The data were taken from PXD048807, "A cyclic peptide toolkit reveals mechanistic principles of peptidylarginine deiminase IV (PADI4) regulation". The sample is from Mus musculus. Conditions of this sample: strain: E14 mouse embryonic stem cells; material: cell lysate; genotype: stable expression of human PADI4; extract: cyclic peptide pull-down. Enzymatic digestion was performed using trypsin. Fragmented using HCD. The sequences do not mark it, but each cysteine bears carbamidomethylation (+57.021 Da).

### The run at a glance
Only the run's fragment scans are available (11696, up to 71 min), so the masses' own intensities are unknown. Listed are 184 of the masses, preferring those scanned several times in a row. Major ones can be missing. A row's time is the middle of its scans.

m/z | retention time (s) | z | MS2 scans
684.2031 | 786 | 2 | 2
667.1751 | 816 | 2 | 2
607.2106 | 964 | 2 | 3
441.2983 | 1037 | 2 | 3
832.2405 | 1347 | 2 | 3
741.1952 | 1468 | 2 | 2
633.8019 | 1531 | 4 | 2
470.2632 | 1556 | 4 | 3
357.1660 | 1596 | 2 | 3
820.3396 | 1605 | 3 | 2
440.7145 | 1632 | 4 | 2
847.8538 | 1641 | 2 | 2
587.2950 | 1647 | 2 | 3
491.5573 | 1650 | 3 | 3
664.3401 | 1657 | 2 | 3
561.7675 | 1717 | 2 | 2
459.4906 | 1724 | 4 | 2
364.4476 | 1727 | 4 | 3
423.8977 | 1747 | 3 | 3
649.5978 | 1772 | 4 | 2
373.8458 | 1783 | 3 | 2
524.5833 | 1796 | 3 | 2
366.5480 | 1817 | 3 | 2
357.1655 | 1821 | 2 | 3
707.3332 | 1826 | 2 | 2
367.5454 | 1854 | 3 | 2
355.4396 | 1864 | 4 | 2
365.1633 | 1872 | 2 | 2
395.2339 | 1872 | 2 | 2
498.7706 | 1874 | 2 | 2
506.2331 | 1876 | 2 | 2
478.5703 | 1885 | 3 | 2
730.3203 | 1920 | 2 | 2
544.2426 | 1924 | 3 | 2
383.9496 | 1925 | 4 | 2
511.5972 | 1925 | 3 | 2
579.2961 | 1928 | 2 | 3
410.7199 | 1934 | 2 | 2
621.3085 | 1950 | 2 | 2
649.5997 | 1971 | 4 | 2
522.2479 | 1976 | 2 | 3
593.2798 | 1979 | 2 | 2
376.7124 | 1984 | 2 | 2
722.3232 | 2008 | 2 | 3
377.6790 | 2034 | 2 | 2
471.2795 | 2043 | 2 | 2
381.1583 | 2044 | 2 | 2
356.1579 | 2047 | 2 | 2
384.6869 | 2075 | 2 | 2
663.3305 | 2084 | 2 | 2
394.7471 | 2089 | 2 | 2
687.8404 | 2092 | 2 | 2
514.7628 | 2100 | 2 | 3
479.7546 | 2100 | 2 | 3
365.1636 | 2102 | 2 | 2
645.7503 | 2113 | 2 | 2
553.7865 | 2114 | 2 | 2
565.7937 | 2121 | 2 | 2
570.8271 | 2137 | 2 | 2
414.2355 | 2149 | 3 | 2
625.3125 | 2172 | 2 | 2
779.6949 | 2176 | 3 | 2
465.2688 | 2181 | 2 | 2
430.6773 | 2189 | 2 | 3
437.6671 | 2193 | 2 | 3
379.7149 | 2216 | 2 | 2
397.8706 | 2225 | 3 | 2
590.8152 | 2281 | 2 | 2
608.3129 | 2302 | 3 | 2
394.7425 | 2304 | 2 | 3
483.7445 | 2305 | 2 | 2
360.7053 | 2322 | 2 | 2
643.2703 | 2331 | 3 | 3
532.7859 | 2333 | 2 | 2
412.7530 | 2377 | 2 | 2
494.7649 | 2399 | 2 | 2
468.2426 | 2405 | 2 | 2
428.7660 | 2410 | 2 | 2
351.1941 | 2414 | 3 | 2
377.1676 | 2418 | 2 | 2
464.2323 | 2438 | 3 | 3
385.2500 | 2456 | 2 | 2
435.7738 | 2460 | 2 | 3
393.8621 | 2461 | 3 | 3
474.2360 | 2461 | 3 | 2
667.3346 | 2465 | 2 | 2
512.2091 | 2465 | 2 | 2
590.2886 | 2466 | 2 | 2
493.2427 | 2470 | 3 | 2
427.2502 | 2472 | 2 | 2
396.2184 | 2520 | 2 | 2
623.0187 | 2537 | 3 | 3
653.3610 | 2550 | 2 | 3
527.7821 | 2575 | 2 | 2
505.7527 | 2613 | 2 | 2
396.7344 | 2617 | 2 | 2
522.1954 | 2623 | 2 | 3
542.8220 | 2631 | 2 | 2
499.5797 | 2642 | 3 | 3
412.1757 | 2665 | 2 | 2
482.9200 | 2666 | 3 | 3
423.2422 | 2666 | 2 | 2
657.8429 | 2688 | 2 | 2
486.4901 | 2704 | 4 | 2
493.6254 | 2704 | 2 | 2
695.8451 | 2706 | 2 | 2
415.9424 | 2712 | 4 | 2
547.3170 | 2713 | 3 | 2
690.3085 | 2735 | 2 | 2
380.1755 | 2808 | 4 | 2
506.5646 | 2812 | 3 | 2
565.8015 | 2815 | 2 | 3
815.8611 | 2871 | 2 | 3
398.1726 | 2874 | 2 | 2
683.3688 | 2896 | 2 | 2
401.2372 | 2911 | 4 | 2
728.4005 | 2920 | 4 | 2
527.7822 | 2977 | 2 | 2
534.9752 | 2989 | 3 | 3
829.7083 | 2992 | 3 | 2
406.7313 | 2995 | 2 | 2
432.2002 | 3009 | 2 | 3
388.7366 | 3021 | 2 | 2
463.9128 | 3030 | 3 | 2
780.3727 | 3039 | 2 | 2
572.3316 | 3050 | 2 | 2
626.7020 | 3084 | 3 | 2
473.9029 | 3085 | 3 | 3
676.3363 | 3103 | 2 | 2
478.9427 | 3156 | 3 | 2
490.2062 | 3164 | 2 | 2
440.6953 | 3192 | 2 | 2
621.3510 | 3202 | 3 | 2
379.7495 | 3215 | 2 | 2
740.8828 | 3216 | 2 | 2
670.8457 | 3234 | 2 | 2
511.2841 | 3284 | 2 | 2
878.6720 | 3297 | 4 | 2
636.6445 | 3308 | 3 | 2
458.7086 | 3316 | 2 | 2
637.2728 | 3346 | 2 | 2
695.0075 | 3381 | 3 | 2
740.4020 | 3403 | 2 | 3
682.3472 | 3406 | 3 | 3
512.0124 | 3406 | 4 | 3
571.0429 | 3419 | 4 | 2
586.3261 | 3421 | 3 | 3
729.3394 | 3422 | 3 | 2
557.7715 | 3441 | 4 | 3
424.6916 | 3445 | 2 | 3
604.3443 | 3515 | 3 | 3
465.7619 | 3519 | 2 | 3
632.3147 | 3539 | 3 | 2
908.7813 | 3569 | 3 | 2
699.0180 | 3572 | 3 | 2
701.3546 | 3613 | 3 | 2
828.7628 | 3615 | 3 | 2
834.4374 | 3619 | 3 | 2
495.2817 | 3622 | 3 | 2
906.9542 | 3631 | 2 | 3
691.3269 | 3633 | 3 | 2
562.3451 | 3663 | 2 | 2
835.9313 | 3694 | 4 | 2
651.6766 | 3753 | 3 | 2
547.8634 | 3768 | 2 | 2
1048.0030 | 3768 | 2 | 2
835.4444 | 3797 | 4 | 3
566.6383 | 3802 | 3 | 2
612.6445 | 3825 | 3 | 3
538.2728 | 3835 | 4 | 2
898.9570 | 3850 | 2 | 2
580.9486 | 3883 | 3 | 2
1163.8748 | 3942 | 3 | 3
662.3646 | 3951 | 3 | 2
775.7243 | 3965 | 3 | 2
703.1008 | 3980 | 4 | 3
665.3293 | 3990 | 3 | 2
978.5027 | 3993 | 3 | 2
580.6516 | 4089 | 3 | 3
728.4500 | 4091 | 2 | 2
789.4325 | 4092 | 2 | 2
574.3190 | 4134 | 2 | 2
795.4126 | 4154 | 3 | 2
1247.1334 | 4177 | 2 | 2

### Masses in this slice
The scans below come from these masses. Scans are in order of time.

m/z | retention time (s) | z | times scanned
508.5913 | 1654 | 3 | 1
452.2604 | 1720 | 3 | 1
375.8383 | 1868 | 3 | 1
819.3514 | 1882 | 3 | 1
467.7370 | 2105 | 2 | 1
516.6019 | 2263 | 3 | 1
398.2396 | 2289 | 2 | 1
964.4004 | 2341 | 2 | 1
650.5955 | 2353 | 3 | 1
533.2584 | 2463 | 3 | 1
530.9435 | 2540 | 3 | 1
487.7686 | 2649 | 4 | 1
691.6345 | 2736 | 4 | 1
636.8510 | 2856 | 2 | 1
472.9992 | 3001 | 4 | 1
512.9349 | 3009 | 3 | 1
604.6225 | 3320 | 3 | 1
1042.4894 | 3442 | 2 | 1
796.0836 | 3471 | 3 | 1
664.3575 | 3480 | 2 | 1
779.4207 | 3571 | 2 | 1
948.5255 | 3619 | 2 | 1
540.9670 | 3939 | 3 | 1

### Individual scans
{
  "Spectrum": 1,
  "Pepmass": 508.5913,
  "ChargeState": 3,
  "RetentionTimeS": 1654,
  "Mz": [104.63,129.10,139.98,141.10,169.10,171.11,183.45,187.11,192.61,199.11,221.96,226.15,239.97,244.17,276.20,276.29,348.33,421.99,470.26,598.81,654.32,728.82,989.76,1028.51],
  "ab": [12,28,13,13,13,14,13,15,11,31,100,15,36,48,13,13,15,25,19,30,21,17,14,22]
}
Ion assignments: 244.17: y2, 187.11: y3++, 470.26: y4, 1028.51: y9, 598.81: y11++, 199.11: b2, 129.10: y1-H2O, 226.15: y2-H2O, 654.32: y12-H2O++, 171.11: a2
Sequence: TPEPAAETKEPEPK, good, 90%

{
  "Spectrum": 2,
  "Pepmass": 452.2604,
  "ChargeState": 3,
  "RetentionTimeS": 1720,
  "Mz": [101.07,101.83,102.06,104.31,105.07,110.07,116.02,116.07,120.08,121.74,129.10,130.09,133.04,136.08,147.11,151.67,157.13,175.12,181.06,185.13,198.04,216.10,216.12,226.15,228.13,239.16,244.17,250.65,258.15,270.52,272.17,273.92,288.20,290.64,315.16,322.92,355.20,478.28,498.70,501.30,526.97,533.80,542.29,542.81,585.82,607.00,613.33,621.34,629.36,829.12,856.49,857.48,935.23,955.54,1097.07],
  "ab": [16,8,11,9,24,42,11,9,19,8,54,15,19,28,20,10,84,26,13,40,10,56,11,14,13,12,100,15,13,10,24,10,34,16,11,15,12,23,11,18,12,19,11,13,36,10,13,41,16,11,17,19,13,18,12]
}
Ion assignments: 147.11: y1, 244.17: y2, 501.30: y4, 629.36: y5, 856.49: y7, 955.54: y8, 478.28: y8++, 585.82: y10++, 621.34: y11++, 185.13: b2, 129.10: y1-H2O, 130.09: y1-NH3, 226.15: y2-H2O, 355.20: y3-H2O, 533.80: y9-NH3++, 157.13: a2, 315.16: internal SQV, 101.07: imm. Q, 102.06: imm. E
Sequence: LASQVQVQKEPK, firm, 99%

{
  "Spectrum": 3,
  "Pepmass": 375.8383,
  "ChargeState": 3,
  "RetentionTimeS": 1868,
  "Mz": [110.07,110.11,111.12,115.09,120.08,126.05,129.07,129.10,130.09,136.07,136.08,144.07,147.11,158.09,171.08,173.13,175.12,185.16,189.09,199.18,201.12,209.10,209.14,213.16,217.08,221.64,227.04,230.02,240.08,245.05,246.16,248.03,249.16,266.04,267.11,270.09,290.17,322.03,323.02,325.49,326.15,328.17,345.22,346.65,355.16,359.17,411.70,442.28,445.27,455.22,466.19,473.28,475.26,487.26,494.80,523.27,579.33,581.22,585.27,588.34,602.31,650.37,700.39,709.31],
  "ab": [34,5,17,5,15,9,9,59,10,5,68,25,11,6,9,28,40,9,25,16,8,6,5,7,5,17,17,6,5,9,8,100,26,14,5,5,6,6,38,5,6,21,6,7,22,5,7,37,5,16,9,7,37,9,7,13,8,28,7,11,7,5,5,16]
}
Ion assignments: 175.12: y1, 466.19: y3, 581.22: y4, 709.31: y5, 355.16: y5++, 411.70: y6++, 455.22: y7++, 217.08: b2, 158.09: y1-NH3, 346.65: y5-NH3++, 189.09: a2
Sequence: DTSLKDCMR, firm, 99%

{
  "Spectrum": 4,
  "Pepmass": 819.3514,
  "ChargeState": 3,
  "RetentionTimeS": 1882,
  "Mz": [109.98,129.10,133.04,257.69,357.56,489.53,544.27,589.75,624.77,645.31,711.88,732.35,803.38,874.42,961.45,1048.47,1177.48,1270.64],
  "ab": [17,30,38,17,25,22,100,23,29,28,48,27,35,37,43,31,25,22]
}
Ion assignments: 544.27: y5, 645.31: y6, 732.35: y7, 803.38: y8, 874.42: y9, 961.45: y10, 1177.48: b11, 624.77: b12++, 129.10: y1-H2O, 133.04: imm. C(cam)
Sequence: SSTEDRTEEAAACSSAASTPEGNK, good, 90%

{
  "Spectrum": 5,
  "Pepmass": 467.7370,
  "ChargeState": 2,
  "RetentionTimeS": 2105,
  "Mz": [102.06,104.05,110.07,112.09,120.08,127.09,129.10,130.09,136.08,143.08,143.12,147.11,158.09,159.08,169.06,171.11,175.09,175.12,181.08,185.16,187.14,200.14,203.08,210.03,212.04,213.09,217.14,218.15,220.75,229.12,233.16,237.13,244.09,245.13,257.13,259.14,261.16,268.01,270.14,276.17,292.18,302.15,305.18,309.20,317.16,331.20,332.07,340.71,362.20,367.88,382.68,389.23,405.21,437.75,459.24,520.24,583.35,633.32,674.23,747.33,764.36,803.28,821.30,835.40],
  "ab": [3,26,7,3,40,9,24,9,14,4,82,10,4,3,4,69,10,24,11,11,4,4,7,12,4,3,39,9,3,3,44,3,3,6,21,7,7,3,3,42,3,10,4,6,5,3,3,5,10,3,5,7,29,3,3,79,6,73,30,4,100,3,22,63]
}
Ion assignments: 175.12: y1, 276.17: y2, 405.21: y3, 520.24: y4, 633.32: y5, 317.16: y5++, 764.36: y6, 382.68: y6++, 835.40: y7, 171.11: b2, 302.15: b3, 158.09: y1-NH3, 259.14: y2-NH3, 747.33: y6-NH3, 143.12: a2, 175.09: internal AM-CO, 203.08: internal AM, 217.14: internal MI-CO, 229.12: internal ID, 245.13: internal MI, 102.06: imm. E, 104.05: imm. M, 112.09: imm. R-NH3
Sequence: VAMIDETR, firm, 99%

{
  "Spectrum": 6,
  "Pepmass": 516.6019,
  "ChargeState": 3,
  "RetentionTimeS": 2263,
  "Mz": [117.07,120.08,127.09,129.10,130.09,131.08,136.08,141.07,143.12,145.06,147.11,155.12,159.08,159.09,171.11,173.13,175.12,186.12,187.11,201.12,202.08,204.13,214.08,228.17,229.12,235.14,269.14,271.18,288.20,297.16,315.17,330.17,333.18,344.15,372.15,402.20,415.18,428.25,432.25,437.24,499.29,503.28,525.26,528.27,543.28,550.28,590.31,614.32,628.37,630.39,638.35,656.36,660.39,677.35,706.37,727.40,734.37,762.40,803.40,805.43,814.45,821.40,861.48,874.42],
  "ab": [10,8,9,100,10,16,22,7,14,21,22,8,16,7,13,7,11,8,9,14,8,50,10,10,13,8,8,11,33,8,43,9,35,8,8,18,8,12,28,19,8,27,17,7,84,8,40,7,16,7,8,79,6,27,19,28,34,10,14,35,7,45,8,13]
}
Ion assignments: 147.11: y1, 204.13: y2, 333.18: y3, 432.25: y4, 503.28: y5, 590.31: y6, 677.35: y7, 734.37: y8, 821.40: y9, 315.17: b3, 428.25: b4, 543.28: b5, 656.36: b6, 727.40: b7, 129.10: y1-H2O, 130.09: y1-NH3, 186.12: y2-H2O, 187.11: y2-NH3, 330.17: y7-H2O++, 803.40: y9-H2O, 402.20: y9-H2O++, 874.42: y10-H2O, 297.16: b3-H2O, 525.26: b5-H2O, 638.35: b6-H2O, 628.37: a6, 117.07: internal SG-CO, 131.08: internal AS-CO, 141.07: internal AS-H2O, 143.12: internal AV-CO, 145.06: internal SG, 159.08: internal AS, 171.11: internal AV, 201.12: internal DI-CO, 229.12: internal DI, 344.15: internal DID, 415.18: internal ADID
Sequence: KADIDLASGSSAVEGK, firm, 99%

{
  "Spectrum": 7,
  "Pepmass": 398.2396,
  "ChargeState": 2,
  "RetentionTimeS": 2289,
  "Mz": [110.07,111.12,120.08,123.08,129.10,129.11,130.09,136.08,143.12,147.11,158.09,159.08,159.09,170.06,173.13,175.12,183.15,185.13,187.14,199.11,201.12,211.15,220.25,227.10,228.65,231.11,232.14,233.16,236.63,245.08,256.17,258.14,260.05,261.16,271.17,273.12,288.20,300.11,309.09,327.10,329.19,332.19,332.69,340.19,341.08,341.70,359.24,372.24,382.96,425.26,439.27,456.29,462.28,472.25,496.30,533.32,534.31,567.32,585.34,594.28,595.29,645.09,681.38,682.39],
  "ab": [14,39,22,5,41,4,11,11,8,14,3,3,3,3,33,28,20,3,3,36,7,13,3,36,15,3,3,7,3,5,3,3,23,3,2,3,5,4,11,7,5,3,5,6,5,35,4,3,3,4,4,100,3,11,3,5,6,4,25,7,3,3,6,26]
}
Ion assignments: 175.12: y1, 288.20: y2, 359.24: y3, 456.29: y4, 228.65: y4++, 585.34: y5, 682.39: y6, 341.70: y6++, 211.15: b2, 340.19: b3, 158.09: y1-NH3, 271.17: y2-NH3, 439.27: y4-NH3, 567.32: y5-H2O, 332.69: y6-H2O++, 183.15: a2
Sequence: LPEPAIR, firm, 99%

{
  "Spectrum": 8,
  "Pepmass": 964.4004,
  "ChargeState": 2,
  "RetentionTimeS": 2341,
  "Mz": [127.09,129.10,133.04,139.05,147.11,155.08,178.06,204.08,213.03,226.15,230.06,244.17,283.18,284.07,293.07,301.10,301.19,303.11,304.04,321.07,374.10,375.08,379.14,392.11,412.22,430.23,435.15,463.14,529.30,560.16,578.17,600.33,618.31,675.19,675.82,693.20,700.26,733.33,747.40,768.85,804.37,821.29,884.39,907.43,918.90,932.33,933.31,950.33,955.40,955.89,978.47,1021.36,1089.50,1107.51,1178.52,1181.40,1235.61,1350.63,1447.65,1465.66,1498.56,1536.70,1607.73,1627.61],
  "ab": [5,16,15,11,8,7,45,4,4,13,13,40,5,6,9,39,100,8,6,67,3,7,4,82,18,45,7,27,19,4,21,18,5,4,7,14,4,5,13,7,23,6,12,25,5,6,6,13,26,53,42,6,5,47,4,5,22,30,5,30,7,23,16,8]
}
Ion assignments: 147.11: y1, 244.17: y2, 301.19: y3, 430.23: y4, 529.30: y5, 600.33: y6, 747.40: y7, 907.43: y8, 978.47: y9, 1107.51: y10, 1235.61: y11, 618.31: y11++, 1350.63: y12, 675.82: y12++, 1465.66: y13, 733.33: y13++, 1536.70: y14, 768.85: y14++, 1607.73: y15, 804.37: y15++, 884.39: y16++, 321.07: b2, 392.11: b3, 463.14: b4, 578.17: b5, 693.20: b6, 821.29: b7, 950.33: b8, 1021.36: b9, 1181.40: b10, 700.26: b12++, 1498.56: b13, 1627.61: b14, 129.10: y1-H2O, 226.15: y2-H2O, 283.18: y3-H2O, 412.22: y4-H2O, 1089.50: y10-H2O, 1447.65: y13-H2O, 374.10: b3-H2O, 560.16: b5-H2O, 675.19: b6-H2O, 932.33: b8-H2O, 933.31: b8-NH3, 133.04: a1, 293.07: a2, 435.15: a4, 955.40: prec-H2O++, 955.89: prec-NH3++, 127.09: internal GP-CO, 155.08: internal GP, 303.11: internal CAA, 379.14: internal ACF
Sequence: CCAADDKEACFAVEGPK, firm, 99%

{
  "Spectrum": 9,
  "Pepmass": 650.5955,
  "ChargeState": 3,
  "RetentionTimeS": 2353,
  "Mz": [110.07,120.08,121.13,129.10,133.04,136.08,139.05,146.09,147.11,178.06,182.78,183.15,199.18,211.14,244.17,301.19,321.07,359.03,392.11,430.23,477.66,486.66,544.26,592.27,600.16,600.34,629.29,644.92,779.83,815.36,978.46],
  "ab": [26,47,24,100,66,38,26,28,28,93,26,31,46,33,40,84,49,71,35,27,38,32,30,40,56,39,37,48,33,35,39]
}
Against scan 8, the neutral mass is about 21.98 Da heavier. Shared peaks include that scan's b2, b3, y1, y2, y3, y4, y6 and y9. Moved by the same mass, divided by the ion's charge: that scan's y11++ to 629.29, y14++ to 779.83, y15++ to 815.36.
Ion assignments: 147.11: y1, 244.17: y2, 301.19: y3, 430.23: y4, 600.34: y6, 978.46: y9, 629.29: y11++, 779.83: y14++, 815.36: y15++, 321.07: b2, 392.11: b3, 486.66: b8++, 129.10: y1-H2O, 477.66: b8-H2O++, 133.04: a1, 644.92: prec-NH3+++, 120.08: imm. F
Sequence: CCAADDKEACFAVEGPK with a sodium ion in place of a proton (+21.982 Da); the site is not settled, good, 90%

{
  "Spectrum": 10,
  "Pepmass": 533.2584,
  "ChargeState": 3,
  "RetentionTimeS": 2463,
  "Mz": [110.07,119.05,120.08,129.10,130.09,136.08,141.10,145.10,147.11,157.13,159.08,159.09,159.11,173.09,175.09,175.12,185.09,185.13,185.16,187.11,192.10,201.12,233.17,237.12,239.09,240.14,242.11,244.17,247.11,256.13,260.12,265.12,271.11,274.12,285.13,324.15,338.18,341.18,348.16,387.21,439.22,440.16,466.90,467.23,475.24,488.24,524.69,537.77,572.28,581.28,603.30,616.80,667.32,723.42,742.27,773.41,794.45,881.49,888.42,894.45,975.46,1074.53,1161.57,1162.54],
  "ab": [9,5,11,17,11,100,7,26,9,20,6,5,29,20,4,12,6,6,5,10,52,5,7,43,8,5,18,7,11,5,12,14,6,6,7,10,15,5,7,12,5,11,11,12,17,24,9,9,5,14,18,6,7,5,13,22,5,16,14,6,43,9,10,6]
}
Ion assignments: 175.12: y1, 338.18: y2, 475.24: y3, 603.30: y4, 773.41: y6, 387.21: y6++, 888.42: y7, 975.46: y8, 488.24: y8++, 1074.53: y9, 537.77: y9++, 1161.57: y10, 581.28: y10++, 616.80: y11++, 667.32: y12++, 265.12: b2, 572.28: y10-H2O++, 247.11: b2-H2O, 348.16: b3-H2O, 237.12: a2, 145.10: internal TA-CO, 159.08: internal AS, 159.11: internal SV-CO, 173.09: internal TA, 187.11: internal SV, 242.11: internal TAS-H2O, 260.12: internal TAS, 110.07: imm. H, 136.08: imm. Y
Sequence: YTTASVSDGLQHYR, firm, 99%

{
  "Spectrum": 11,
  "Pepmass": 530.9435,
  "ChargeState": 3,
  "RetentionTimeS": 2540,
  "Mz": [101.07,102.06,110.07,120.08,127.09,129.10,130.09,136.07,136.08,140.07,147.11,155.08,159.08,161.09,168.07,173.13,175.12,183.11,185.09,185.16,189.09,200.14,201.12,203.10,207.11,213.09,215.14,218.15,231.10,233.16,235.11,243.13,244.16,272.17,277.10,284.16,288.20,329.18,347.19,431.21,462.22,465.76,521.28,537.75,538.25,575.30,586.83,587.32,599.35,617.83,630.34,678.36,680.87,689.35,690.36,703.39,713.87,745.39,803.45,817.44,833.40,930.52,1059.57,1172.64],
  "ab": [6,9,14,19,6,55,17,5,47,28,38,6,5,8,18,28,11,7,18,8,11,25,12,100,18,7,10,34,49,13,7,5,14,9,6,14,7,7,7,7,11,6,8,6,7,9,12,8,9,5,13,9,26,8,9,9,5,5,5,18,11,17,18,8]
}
Ion assignments: 147.11: y1, 218.15: y2, 347.19: y3, 462.22: y4, 575.30: y5, 703.39: y6, 817.44: y7, 930.52: y8, 465.76: y8++, 1059.57: y9, 1172.64: y10, 586.83: y10++, 630.34: y11++, 680.87: y12++, 745.39: y13++, 231.10: b2, 129.10: y1-H2O, 130.09: y1-NH3, 200.14: y2-H2O, 201.12: y2-NH3, 329.18: y3-H2O, 521.28: y9-H2O++, 213.09: b2-H2O, 203.10: a2, 161.09: internal TS-CO, 189.09: internal TS, 215.14: internal IE-CO, 243.13: internal IE, 431.21: internal ETSI, 102.06: imm. E
Sequence: TETSIELNKLDEAK, firm, 99%

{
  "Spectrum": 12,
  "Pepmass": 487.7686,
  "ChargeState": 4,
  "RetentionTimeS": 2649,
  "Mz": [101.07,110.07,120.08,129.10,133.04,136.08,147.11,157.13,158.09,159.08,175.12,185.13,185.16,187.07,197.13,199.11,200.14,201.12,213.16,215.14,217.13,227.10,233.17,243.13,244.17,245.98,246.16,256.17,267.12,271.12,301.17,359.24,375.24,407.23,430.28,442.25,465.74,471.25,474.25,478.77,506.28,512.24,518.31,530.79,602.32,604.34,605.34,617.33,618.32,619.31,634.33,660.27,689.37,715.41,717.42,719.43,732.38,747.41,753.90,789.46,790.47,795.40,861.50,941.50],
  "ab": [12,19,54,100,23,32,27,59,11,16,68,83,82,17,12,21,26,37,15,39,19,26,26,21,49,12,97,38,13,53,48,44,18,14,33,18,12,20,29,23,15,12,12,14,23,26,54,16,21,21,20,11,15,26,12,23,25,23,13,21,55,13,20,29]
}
Ion assignments: 175.12: y1, 246.16: y2, 359.24: y3, 430.28: y4, 602.32: y6, 715.41: y7, 941.50: y9, 471.25: y9++, 689.37: y13++, 213.16: b2, 617.33: b11++, 158.09: y1-NH3, 185.16: a2, 256.17: internal AIA, 110.07: imm. H
Sequence: VLTEKELGHPEIGDAIAR, firm, 99%

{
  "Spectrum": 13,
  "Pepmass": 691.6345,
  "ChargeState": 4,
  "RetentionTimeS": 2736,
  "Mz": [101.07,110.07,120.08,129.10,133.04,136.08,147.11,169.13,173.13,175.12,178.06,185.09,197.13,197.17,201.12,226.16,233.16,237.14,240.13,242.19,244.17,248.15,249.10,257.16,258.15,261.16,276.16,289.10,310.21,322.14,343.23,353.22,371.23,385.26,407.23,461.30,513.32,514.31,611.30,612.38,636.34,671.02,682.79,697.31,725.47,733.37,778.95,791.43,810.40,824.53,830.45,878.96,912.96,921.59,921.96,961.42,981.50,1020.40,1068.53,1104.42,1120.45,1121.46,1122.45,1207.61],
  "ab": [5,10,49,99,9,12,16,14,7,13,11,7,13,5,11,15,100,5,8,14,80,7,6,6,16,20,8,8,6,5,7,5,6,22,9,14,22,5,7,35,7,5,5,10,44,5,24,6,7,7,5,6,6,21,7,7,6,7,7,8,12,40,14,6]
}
Ion assignments: 175.12: y1, 385.26: y3, 513.32: y4, 257.16: y4++, 612.38: y5, 725.47: y6, 824.53: y7, 921.59: y8, 461.30: y8++, 778.95: y14++, 242.19: b2, 791.43: b7, 1207.61: b10, 310.21: internal PVL, 322.14: internal SYA, 636.34: internal PPKEPS, 101.07: imm. Q, 133.04: imm. C(cam), 136.08: imm. Y
Sequence: KLSYAEVCQKPPKEPSPVLVQPLR, good, 90%

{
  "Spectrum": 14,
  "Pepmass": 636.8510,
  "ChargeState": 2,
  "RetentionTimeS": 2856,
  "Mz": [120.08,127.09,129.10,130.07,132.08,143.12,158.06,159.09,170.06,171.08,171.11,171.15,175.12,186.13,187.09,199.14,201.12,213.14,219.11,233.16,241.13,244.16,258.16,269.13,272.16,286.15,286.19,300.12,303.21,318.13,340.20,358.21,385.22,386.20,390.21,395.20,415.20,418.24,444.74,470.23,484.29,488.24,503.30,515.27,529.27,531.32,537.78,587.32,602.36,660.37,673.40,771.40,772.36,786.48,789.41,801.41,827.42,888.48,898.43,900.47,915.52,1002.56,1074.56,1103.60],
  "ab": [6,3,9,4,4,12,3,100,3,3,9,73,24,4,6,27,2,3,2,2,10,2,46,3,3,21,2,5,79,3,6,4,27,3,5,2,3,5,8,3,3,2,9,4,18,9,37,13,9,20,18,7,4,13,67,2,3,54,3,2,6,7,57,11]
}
Ion assignments: 175.12: y1, 303.21: y2, 418.24: y3, 531.32: y4, 660.37: y5, 789.41: y6, 888.48: y7, 444.74: y7++, 1074.56: y8, 537.78: y8++, 587.32: y9++, 199.14: b2, 385.22: b3, 484.29: b4, 286.19: y2-NH3, 771.40: y6-H2O, 386.20: y6-H2O++, 529.27: y8-NH3++, 171.15: a2, 258.16: internal VW-CO, 286.15: internal VW, 415.20: internal WVE, 159.09: imm. W
Sequence: VVWVEEIDKR, tentative, 50%; or VVWVEELDKR, tentative, 50%
The I/L forms fit the peaks equally well.

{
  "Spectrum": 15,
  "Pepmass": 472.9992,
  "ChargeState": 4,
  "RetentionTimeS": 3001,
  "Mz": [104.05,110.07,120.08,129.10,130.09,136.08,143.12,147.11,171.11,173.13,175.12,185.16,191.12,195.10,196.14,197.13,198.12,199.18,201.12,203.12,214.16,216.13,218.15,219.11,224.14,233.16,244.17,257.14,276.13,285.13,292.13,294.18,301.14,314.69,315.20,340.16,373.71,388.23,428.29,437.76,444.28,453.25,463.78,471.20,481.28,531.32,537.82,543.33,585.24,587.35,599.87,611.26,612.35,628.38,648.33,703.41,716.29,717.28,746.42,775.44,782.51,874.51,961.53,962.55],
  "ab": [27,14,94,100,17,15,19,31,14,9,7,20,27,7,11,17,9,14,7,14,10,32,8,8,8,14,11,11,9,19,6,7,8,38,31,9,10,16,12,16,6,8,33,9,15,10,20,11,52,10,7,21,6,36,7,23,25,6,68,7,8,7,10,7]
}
Ion assignments: 147.11: y1, 294.18: y2, 746.42: y6, 373.71: y6++, 437.76: y7++, 481.28: y8++, 537.82: y9++, 587.35: y10++, 285.13: b2, 471.20: b4, 585.24: b5, 716.29: b6, 129.10: y1-H2O, 130.09: y1-NH3, 257.14: a2, 340.16: internal PQN, 428.29: internal VISK, 453.25: internal PQNL, 104.05: imm. M, 110.07: imm. H, 120.08: imm. F
Sequence: HFGENMVISKPQNLFK, firm, 99%

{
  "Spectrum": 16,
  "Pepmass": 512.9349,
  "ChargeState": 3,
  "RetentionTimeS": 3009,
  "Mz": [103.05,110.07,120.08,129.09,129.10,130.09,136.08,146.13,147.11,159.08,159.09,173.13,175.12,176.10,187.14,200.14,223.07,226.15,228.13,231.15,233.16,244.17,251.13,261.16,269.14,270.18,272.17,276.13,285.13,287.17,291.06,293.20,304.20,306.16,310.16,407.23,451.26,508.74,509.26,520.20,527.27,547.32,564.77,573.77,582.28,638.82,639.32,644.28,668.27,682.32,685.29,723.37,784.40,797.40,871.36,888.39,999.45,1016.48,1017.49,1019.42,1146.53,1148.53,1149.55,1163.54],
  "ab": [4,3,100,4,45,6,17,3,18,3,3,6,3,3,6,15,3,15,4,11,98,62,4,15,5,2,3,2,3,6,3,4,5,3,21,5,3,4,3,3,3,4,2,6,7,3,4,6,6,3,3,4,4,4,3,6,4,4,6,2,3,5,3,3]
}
Ion assignments: -
Sequence: not identified

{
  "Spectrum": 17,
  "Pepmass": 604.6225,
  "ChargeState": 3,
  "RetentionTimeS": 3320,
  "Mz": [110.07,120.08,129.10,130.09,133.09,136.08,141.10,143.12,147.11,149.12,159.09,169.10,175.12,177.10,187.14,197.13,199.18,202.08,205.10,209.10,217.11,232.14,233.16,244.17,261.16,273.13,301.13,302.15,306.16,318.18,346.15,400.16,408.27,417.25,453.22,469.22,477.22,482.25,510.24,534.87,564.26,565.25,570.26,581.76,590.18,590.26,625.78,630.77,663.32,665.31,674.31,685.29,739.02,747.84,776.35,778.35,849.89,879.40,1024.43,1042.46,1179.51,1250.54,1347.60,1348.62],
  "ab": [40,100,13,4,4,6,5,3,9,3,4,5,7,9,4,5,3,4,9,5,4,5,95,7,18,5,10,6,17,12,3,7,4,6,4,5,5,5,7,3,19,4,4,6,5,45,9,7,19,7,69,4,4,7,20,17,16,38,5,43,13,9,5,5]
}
Ion assignments: 175.12: y1, 232.14: y2, 477.22: y4, 564.26: y5, 663.32: y6, 778.35: y7, 879.40: y8, 1042.46: y9, 1179.51: y10, 590.26: y10++, 1250.54: y11, 625.78: y11++, 1347.60: y12, 674.31: y12++, 747.84: y13++, 776.35: y14++, 849.89: y15++, 261.16: b2, 318.18: b3, 346.15: y3-NH3, 665.31: y12-H2O++, 233.16: a2, 141.10: internal PA-CO, 169.10: internal PA, 177.10: internal FG-CO, 202.08: internal SN, 205.10: internal FG, 209.10: internal AH, 273.13: internal HY-CO, 301.13: internal HY, 302.15: internal GFP, 306.16: internal PAH, 453.22: internal FPAH, 469.22: internal PAHY, 570.26: internal PAHYT, 685.29: internal PAHYTD, 110.07: imm. H, 120.08: imm. F, 136.08: imm. Y
Sequence: IFGFPAHYTDVSNMGR, firm, 99%

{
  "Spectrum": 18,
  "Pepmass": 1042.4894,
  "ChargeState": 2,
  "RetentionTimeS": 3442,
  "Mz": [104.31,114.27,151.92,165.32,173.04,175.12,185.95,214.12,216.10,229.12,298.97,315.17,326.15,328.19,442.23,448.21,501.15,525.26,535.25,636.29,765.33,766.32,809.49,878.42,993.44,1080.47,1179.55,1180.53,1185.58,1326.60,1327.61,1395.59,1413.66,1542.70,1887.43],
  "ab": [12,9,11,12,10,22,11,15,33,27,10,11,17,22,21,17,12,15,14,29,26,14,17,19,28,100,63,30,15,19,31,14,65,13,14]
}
Ion assignments: 175.12: y1, 448.21: y4, 535.25: y5, 636.29: y6, 765.33: y7, 878.42: y8, 993.44: y9, 1080.47: y10, 1179.55: y11, 1326.60: y12, 1413.66: y13, 229.12: b2, 328.19: b3, 442.23: b4, 525.26: b5-H2O, 214.12: internal VN, 216.10: internal NT, 315.17: internal VNT
Sequence: LDVNTQSFVSDIETSSGER, firm, 99%

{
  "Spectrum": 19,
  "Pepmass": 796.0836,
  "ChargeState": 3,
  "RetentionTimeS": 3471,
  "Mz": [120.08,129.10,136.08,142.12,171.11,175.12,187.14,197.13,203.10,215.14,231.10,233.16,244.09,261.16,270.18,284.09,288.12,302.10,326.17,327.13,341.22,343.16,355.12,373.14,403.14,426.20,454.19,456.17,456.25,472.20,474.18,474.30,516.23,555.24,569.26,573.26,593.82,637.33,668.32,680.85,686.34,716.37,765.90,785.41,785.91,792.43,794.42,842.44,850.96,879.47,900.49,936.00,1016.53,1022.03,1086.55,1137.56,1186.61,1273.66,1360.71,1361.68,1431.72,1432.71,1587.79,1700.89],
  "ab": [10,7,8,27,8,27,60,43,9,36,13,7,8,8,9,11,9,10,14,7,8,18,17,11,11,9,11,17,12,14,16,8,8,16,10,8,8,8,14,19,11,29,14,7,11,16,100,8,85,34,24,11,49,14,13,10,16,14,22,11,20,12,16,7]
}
Ion assignments: 175.12: y1, 474.30: y4, 792.43: y7, 879.47: y8, 1016.53: y9, 1186.61: y11, 593.82: y11++, 1273.66: y12, 637.33: y12++, 1360.71: y13, 680.85: y13++, 1431.72: y14, 716.37: y14++, 765.90: y15++, 794.42: y16++, 1700.89: y17, 850.96: y17++, 900.49: y18++, 936.00: y19++, 1022.03: y21++, 1086.55: y22++, 215.14: b2, 516.23: b5, 686.34: b7, 785.41: y16-H2O++, 785.91: y16-NH3++, 842.44: y17-NH3++, 197.13: b2-H2O, 326.17: b3-H2O, 569.26: b6-H2O, 668.32: b7-H2O, 187.14: a2, 171.11: internal AV, 203.10: internal TE-CO, 231.10: internal TE, 244.09: internal GDA, 270.18: internal VIG, 284.09: internal EGD-H2O, 288.12: internal TEG, 302.10: internal EGD, 341.22: internal AVIG, 343.16: internal GDAV, 373.14: internal EGDA, 403.14: internal TEGD, 120.08: imm. F
Sequence: ITEGDAVIGVASSGLHSNGFSLVR, firm, 99%

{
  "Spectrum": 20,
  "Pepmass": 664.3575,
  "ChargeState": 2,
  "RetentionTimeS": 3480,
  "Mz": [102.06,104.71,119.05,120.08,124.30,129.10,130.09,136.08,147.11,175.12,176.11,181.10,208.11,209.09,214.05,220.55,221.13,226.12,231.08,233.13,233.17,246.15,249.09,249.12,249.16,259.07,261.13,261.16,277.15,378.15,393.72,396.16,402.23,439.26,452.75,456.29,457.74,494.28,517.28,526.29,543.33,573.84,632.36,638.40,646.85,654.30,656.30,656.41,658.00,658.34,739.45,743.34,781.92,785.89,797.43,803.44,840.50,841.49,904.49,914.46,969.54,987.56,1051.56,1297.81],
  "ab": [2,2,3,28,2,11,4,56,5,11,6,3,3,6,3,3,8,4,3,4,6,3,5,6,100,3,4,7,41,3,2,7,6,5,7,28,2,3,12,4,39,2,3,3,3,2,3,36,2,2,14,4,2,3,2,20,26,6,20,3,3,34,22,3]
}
Ion assignments: 175.12: y1, 246.15: y2, 456.29: y4, 543.33: y5, 656.41: y6, 803.44: y7, 402.23: y7++, 904.49: y8, 452.75: y8++, 1051.56: y9, 526.29: y9++, 277.15: b2, 439.26: y4-NH3, 638.40: y6-H2O, 739.45: y7-CH4SO, 393.72: y7-NH3++, 840.50: y8-CH4SO, 987.56: y9-CH4SO, 494.28: y9-CH4SO++, 517.28: y9-H2O++, 654.30: b5-H2O, 249.16: a2, 221.13: internal FT-CO, 231.08: internal TM[Oxidation]-H2O, 233.13: internal M[Oxidation]L-CO, 249.09: internal TM[Oxidation], 249.12: internal FT, 261.13: internal M[Oxidation]L, 378.15: internal FTM[Oxidation]-H2O, 396.16: internal FTM[Oxidation], 120.08: imm. F, 136.08: imm. Y
Sequence: YIFTM[Oxidation]LSPLAR, firm, 99%

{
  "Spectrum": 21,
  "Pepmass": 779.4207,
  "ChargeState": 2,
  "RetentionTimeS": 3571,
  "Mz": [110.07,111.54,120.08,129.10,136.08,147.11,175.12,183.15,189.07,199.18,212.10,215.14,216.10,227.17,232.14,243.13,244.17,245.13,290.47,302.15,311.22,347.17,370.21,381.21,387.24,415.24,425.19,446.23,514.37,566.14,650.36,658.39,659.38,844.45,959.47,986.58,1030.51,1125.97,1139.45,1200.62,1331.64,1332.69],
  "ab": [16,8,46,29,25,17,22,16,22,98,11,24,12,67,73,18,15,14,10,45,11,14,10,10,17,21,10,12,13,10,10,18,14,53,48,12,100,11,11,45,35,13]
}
Ion assignments: -
Sequence: unknown

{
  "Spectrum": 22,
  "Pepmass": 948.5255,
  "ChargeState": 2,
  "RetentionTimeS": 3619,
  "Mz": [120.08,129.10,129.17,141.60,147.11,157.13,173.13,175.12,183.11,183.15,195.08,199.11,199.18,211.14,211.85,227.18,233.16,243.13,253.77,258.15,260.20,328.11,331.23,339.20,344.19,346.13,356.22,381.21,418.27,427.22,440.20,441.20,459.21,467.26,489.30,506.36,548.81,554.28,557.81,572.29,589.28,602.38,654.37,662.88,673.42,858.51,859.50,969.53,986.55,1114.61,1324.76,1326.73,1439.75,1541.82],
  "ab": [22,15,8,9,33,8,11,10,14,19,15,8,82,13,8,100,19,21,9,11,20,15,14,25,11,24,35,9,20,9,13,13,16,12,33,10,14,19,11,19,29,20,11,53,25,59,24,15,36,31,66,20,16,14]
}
Ion assignments: 147.11: y1, 260.20: y2, 331.23: y3, 418.27: y4, 489.30: y5, 602.38: y6, 673.42: y7, 858.51: y9, 986.55: y10, 1114.61: y11, 557.81: y11++, 1324.76: y13, 662.88: y13++, 227.18: b2, 356.22: b3, 572.29: b5, 129.10: y1-H2O, 969.53: y10-NH3, 548.81: y11-H2O++, 654.37: y13-NH3++, 554.28: b5-H2O, 199.18: a2, 183.15: internal PL-CO, 211.14: internal PL, 243.13: internal LE, 328.11: internal ETD-H2O, 339.20: internal PLQ, 346.13: internal ETD, 427.22: internal TDPL, 459.21: internal LETD, 467.26: internal PLQQ
Sequence: ILETDPLQQGQALASALK, firm, 99%

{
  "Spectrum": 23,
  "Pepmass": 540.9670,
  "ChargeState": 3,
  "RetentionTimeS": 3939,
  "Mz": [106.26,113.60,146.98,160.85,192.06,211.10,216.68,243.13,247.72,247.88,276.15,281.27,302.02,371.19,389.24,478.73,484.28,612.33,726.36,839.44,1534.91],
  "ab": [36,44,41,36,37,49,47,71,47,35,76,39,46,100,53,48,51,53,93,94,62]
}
Ion assignments: 276.15: y2, 389.24: y3, 726.36: y6, 839.44: y7, 243.13: b2, 371.19: b3, 484.28: b4, 612.33: b5
Sequence: LEQLQAVLSSYLEK, firm, 99%

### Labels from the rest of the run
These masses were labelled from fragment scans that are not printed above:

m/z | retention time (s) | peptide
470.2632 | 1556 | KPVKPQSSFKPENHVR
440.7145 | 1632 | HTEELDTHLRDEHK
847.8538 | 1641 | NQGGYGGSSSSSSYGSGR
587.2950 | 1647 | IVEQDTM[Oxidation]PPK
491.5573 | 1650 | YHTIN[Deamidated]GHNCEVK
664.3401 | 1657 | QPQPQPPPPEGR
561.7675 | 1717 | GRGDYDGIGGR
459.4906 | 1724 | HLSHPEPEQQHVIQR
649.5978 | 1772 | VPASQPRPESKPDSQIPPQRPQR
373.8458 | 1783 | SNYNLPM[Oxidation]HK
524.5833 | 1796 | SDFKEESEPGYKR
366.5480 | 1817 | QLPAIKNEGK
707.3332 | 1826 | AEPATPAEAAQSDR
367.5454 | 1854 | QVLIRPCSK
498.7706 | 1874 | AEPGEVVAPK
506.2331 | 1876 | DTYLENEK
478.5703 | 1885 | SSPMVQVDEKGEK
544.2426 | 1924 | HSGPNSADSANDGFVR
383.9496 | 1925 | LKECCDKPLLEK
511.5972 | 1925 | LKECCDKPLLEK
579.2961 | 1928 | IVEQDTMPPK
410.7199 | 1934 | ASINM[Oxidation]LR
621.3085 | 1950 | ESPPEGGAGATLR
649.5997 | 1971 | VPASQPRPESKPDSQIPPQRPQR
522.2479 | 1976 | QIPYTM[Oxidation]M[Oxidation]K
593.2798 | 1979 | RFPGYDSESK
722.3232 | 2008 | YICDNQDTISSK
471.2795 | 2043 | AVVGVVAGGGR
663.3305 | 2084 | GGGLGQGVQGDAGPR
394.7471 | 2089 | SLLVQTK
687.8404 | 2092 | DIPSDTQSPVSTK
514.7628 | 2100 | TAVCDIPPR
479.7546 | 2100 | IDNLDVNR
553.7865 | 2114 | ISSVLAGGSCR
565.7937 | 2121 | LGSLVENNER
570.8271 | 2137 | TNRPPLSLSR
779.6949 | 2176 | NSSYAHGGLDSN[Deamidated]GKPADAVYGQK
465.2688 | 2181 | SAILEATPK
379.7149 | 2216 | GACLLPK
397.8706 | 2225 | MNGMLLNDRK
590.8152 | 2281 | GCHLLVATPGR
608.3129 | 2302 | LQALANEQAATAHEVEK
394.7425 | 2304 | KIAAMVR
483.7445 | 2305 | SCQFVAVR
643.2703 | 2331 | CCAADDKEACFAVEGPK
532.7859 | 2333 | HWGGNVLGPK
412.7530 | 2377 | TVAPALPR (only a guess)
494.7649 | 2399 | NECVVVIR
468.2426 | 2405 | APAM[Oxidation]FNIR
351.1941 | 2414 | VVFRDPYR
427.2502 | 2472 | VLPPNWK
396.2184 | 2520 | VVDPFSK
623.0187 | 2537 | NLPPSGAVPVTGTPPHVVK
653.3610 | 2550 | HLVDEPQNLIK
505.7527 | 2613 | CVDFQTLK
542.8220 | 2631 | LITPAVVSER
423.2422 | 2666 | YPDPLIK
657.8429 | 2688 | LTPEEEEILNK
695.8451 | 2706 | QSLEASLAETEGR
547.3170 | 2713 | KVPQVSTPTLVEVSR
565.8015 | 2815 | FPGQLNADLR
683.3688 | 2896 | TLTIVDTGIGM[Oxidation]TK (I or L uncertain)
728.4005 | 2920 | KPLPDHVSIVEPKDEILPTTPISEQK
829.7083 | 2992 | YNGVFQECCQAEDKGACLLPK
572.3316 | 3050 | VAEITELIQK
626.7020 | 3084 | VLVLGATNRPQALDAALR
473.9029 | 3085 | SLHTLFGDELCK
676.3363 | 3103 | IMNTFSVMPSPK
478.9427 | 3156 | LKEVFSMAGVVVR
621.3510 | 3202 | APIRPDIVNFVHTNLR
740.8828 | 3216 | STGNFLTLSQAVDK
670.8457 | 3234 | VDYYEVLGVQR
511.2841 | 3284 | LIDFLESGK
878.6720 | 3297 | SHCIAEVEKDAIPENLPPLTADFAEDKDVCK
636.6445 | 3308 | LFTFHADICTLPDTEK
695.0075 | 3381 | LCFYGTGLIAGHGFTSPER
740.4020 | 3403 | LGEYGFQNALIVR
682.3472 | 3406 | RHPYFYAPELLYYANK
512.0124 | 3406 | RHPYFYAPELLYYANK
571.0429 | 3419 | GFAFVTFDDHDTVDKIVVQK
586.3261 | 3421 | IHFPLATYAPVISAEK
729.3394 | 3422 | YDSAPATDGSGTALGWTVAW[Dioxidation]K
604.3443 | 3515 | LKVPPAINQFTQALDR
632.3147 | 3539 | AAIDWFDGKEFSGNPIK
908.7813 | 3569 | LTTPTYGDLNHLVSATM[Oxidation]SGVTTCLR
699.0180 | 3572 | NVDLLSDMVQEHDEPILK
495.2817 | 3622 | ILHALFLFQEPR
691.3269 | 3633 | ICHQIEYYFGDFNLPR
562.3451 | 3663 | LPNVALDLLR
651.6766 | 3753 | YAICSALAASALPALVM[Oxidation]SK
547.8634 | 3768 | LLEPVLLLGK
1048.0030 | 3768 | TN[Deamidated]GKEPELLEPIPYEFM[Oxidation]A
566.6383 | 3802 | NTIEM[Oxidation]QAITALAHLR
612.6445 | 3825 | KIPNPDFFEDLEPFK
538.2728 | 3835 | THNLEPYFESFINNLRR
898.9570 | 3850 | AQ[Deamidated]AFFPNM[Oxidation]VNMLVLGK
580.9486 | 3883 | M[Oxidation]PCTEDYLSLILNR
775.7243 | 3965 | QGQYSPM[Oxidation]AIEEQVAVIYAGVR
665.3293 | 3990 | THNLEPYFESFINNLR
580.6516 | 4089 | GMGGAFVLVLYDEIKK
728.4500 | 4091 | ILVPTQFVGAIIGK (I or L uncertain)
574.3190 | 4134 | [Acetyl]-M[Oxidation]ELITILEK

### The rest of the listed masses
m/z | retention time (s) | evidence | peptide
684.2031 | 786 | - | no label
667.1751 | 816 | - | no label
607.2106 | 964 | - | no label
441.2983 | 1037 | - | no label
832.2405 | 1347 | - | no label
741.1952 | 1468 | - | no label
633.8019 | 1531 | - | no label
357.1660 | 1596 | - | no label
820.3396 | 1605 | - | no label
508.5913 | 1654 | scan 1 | TPEPAAETKEPEPK
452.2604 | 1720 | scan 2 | LASQVQVQKEPK
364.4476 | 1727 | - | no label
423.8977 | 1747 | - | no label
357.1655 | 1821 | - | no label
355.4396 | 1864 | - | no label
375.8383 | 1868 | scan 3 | DTSLKDCMR
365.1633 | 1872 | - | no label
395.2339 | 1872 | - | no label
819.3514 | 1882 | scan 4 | SSTEDRTEEAAACSSAASTPEGNK
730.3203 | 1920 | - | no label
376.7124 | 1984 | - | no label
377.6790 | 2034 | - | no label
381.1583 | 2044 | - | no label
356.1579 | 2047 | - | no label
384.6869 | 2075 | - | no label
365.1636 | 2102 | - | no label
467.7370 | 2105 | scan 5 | VAMIDETR
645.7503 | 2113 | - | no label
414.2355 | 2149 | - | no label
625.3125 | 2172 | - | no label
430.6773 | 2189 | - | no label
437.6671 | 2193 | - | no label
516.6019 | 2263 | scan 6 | KADIDLASGSSAVEGK
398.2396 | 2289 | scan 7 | LPEPAIR
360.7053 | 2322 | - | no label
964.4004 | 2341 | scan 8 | CCAADDKEACFAVEGPK
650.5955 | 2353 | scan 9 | CCAADDKEACFAVEGPK, carrying a sodium ion in place of a proton (+21.982 Da) at an undetermined site
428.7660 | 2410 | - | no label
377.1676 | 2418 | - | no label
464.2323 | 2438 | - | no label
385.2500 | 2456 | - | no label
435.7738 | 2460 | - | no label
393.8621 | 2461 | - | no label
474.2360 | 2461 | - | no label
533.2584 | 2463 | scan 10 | YTTASVSDGLQHYR
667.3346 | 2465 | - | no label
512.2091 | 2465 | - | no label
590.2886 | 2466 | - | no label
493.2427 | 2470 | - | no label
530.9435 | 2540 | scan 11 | TETSIELNKLDEAK
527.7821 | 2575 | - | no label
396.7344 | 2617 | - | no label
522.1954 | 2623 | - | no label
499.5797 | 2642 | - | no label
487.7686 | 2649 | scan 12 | VLTEKELGHPEIGDAIAR
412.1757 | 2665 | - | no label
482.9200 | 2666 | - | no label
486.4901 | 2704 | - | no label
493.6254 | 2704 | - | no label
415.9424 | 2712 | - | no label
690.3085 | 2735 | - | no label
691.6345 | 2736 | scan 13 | KLSYAEVCQKPPKEPSPVLVQPLR
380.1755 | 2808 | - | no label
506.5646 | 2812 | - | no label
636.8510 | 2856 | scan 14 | VVWVEEIDKR (I or L uncertain)
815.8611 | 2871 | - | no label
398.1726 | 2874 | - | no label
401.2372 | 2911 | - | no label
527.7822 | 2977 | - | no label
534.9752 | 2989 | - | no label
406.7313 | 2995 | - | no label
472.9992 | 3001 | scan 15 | HFGENMVISKPQNLFK
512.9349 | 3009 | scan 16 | no label
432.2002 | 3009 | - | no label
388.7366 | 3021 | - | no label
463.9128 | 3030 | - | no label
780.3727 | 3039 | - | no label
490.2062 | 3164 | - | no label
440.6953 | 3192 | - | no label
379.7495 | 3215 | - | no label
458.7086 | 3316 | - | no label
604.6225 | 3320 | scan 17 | IFGFPAHYTDVSNMGR
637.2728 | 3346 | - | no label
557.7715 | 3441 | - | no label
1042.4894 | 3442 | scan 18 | LDVNTQSFVSDIETSSGER
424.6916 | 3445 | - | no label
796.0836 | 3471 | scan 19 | ITEGDAVIGVASSGLHSNGFSLVR
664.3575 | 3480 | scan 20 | YIFTM[Oxidation]LSPLAR
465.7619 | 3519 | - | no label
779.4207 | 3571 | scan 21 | no label
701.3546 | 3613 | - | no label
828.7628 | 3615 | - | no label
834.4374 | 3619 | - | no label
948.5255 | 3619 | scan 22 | ILETDPLQQGQALASALK
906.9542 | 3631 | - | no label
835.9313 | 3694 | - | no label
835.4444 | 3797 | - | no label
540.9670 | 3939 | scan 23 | LEQLQAVLSSYLEK
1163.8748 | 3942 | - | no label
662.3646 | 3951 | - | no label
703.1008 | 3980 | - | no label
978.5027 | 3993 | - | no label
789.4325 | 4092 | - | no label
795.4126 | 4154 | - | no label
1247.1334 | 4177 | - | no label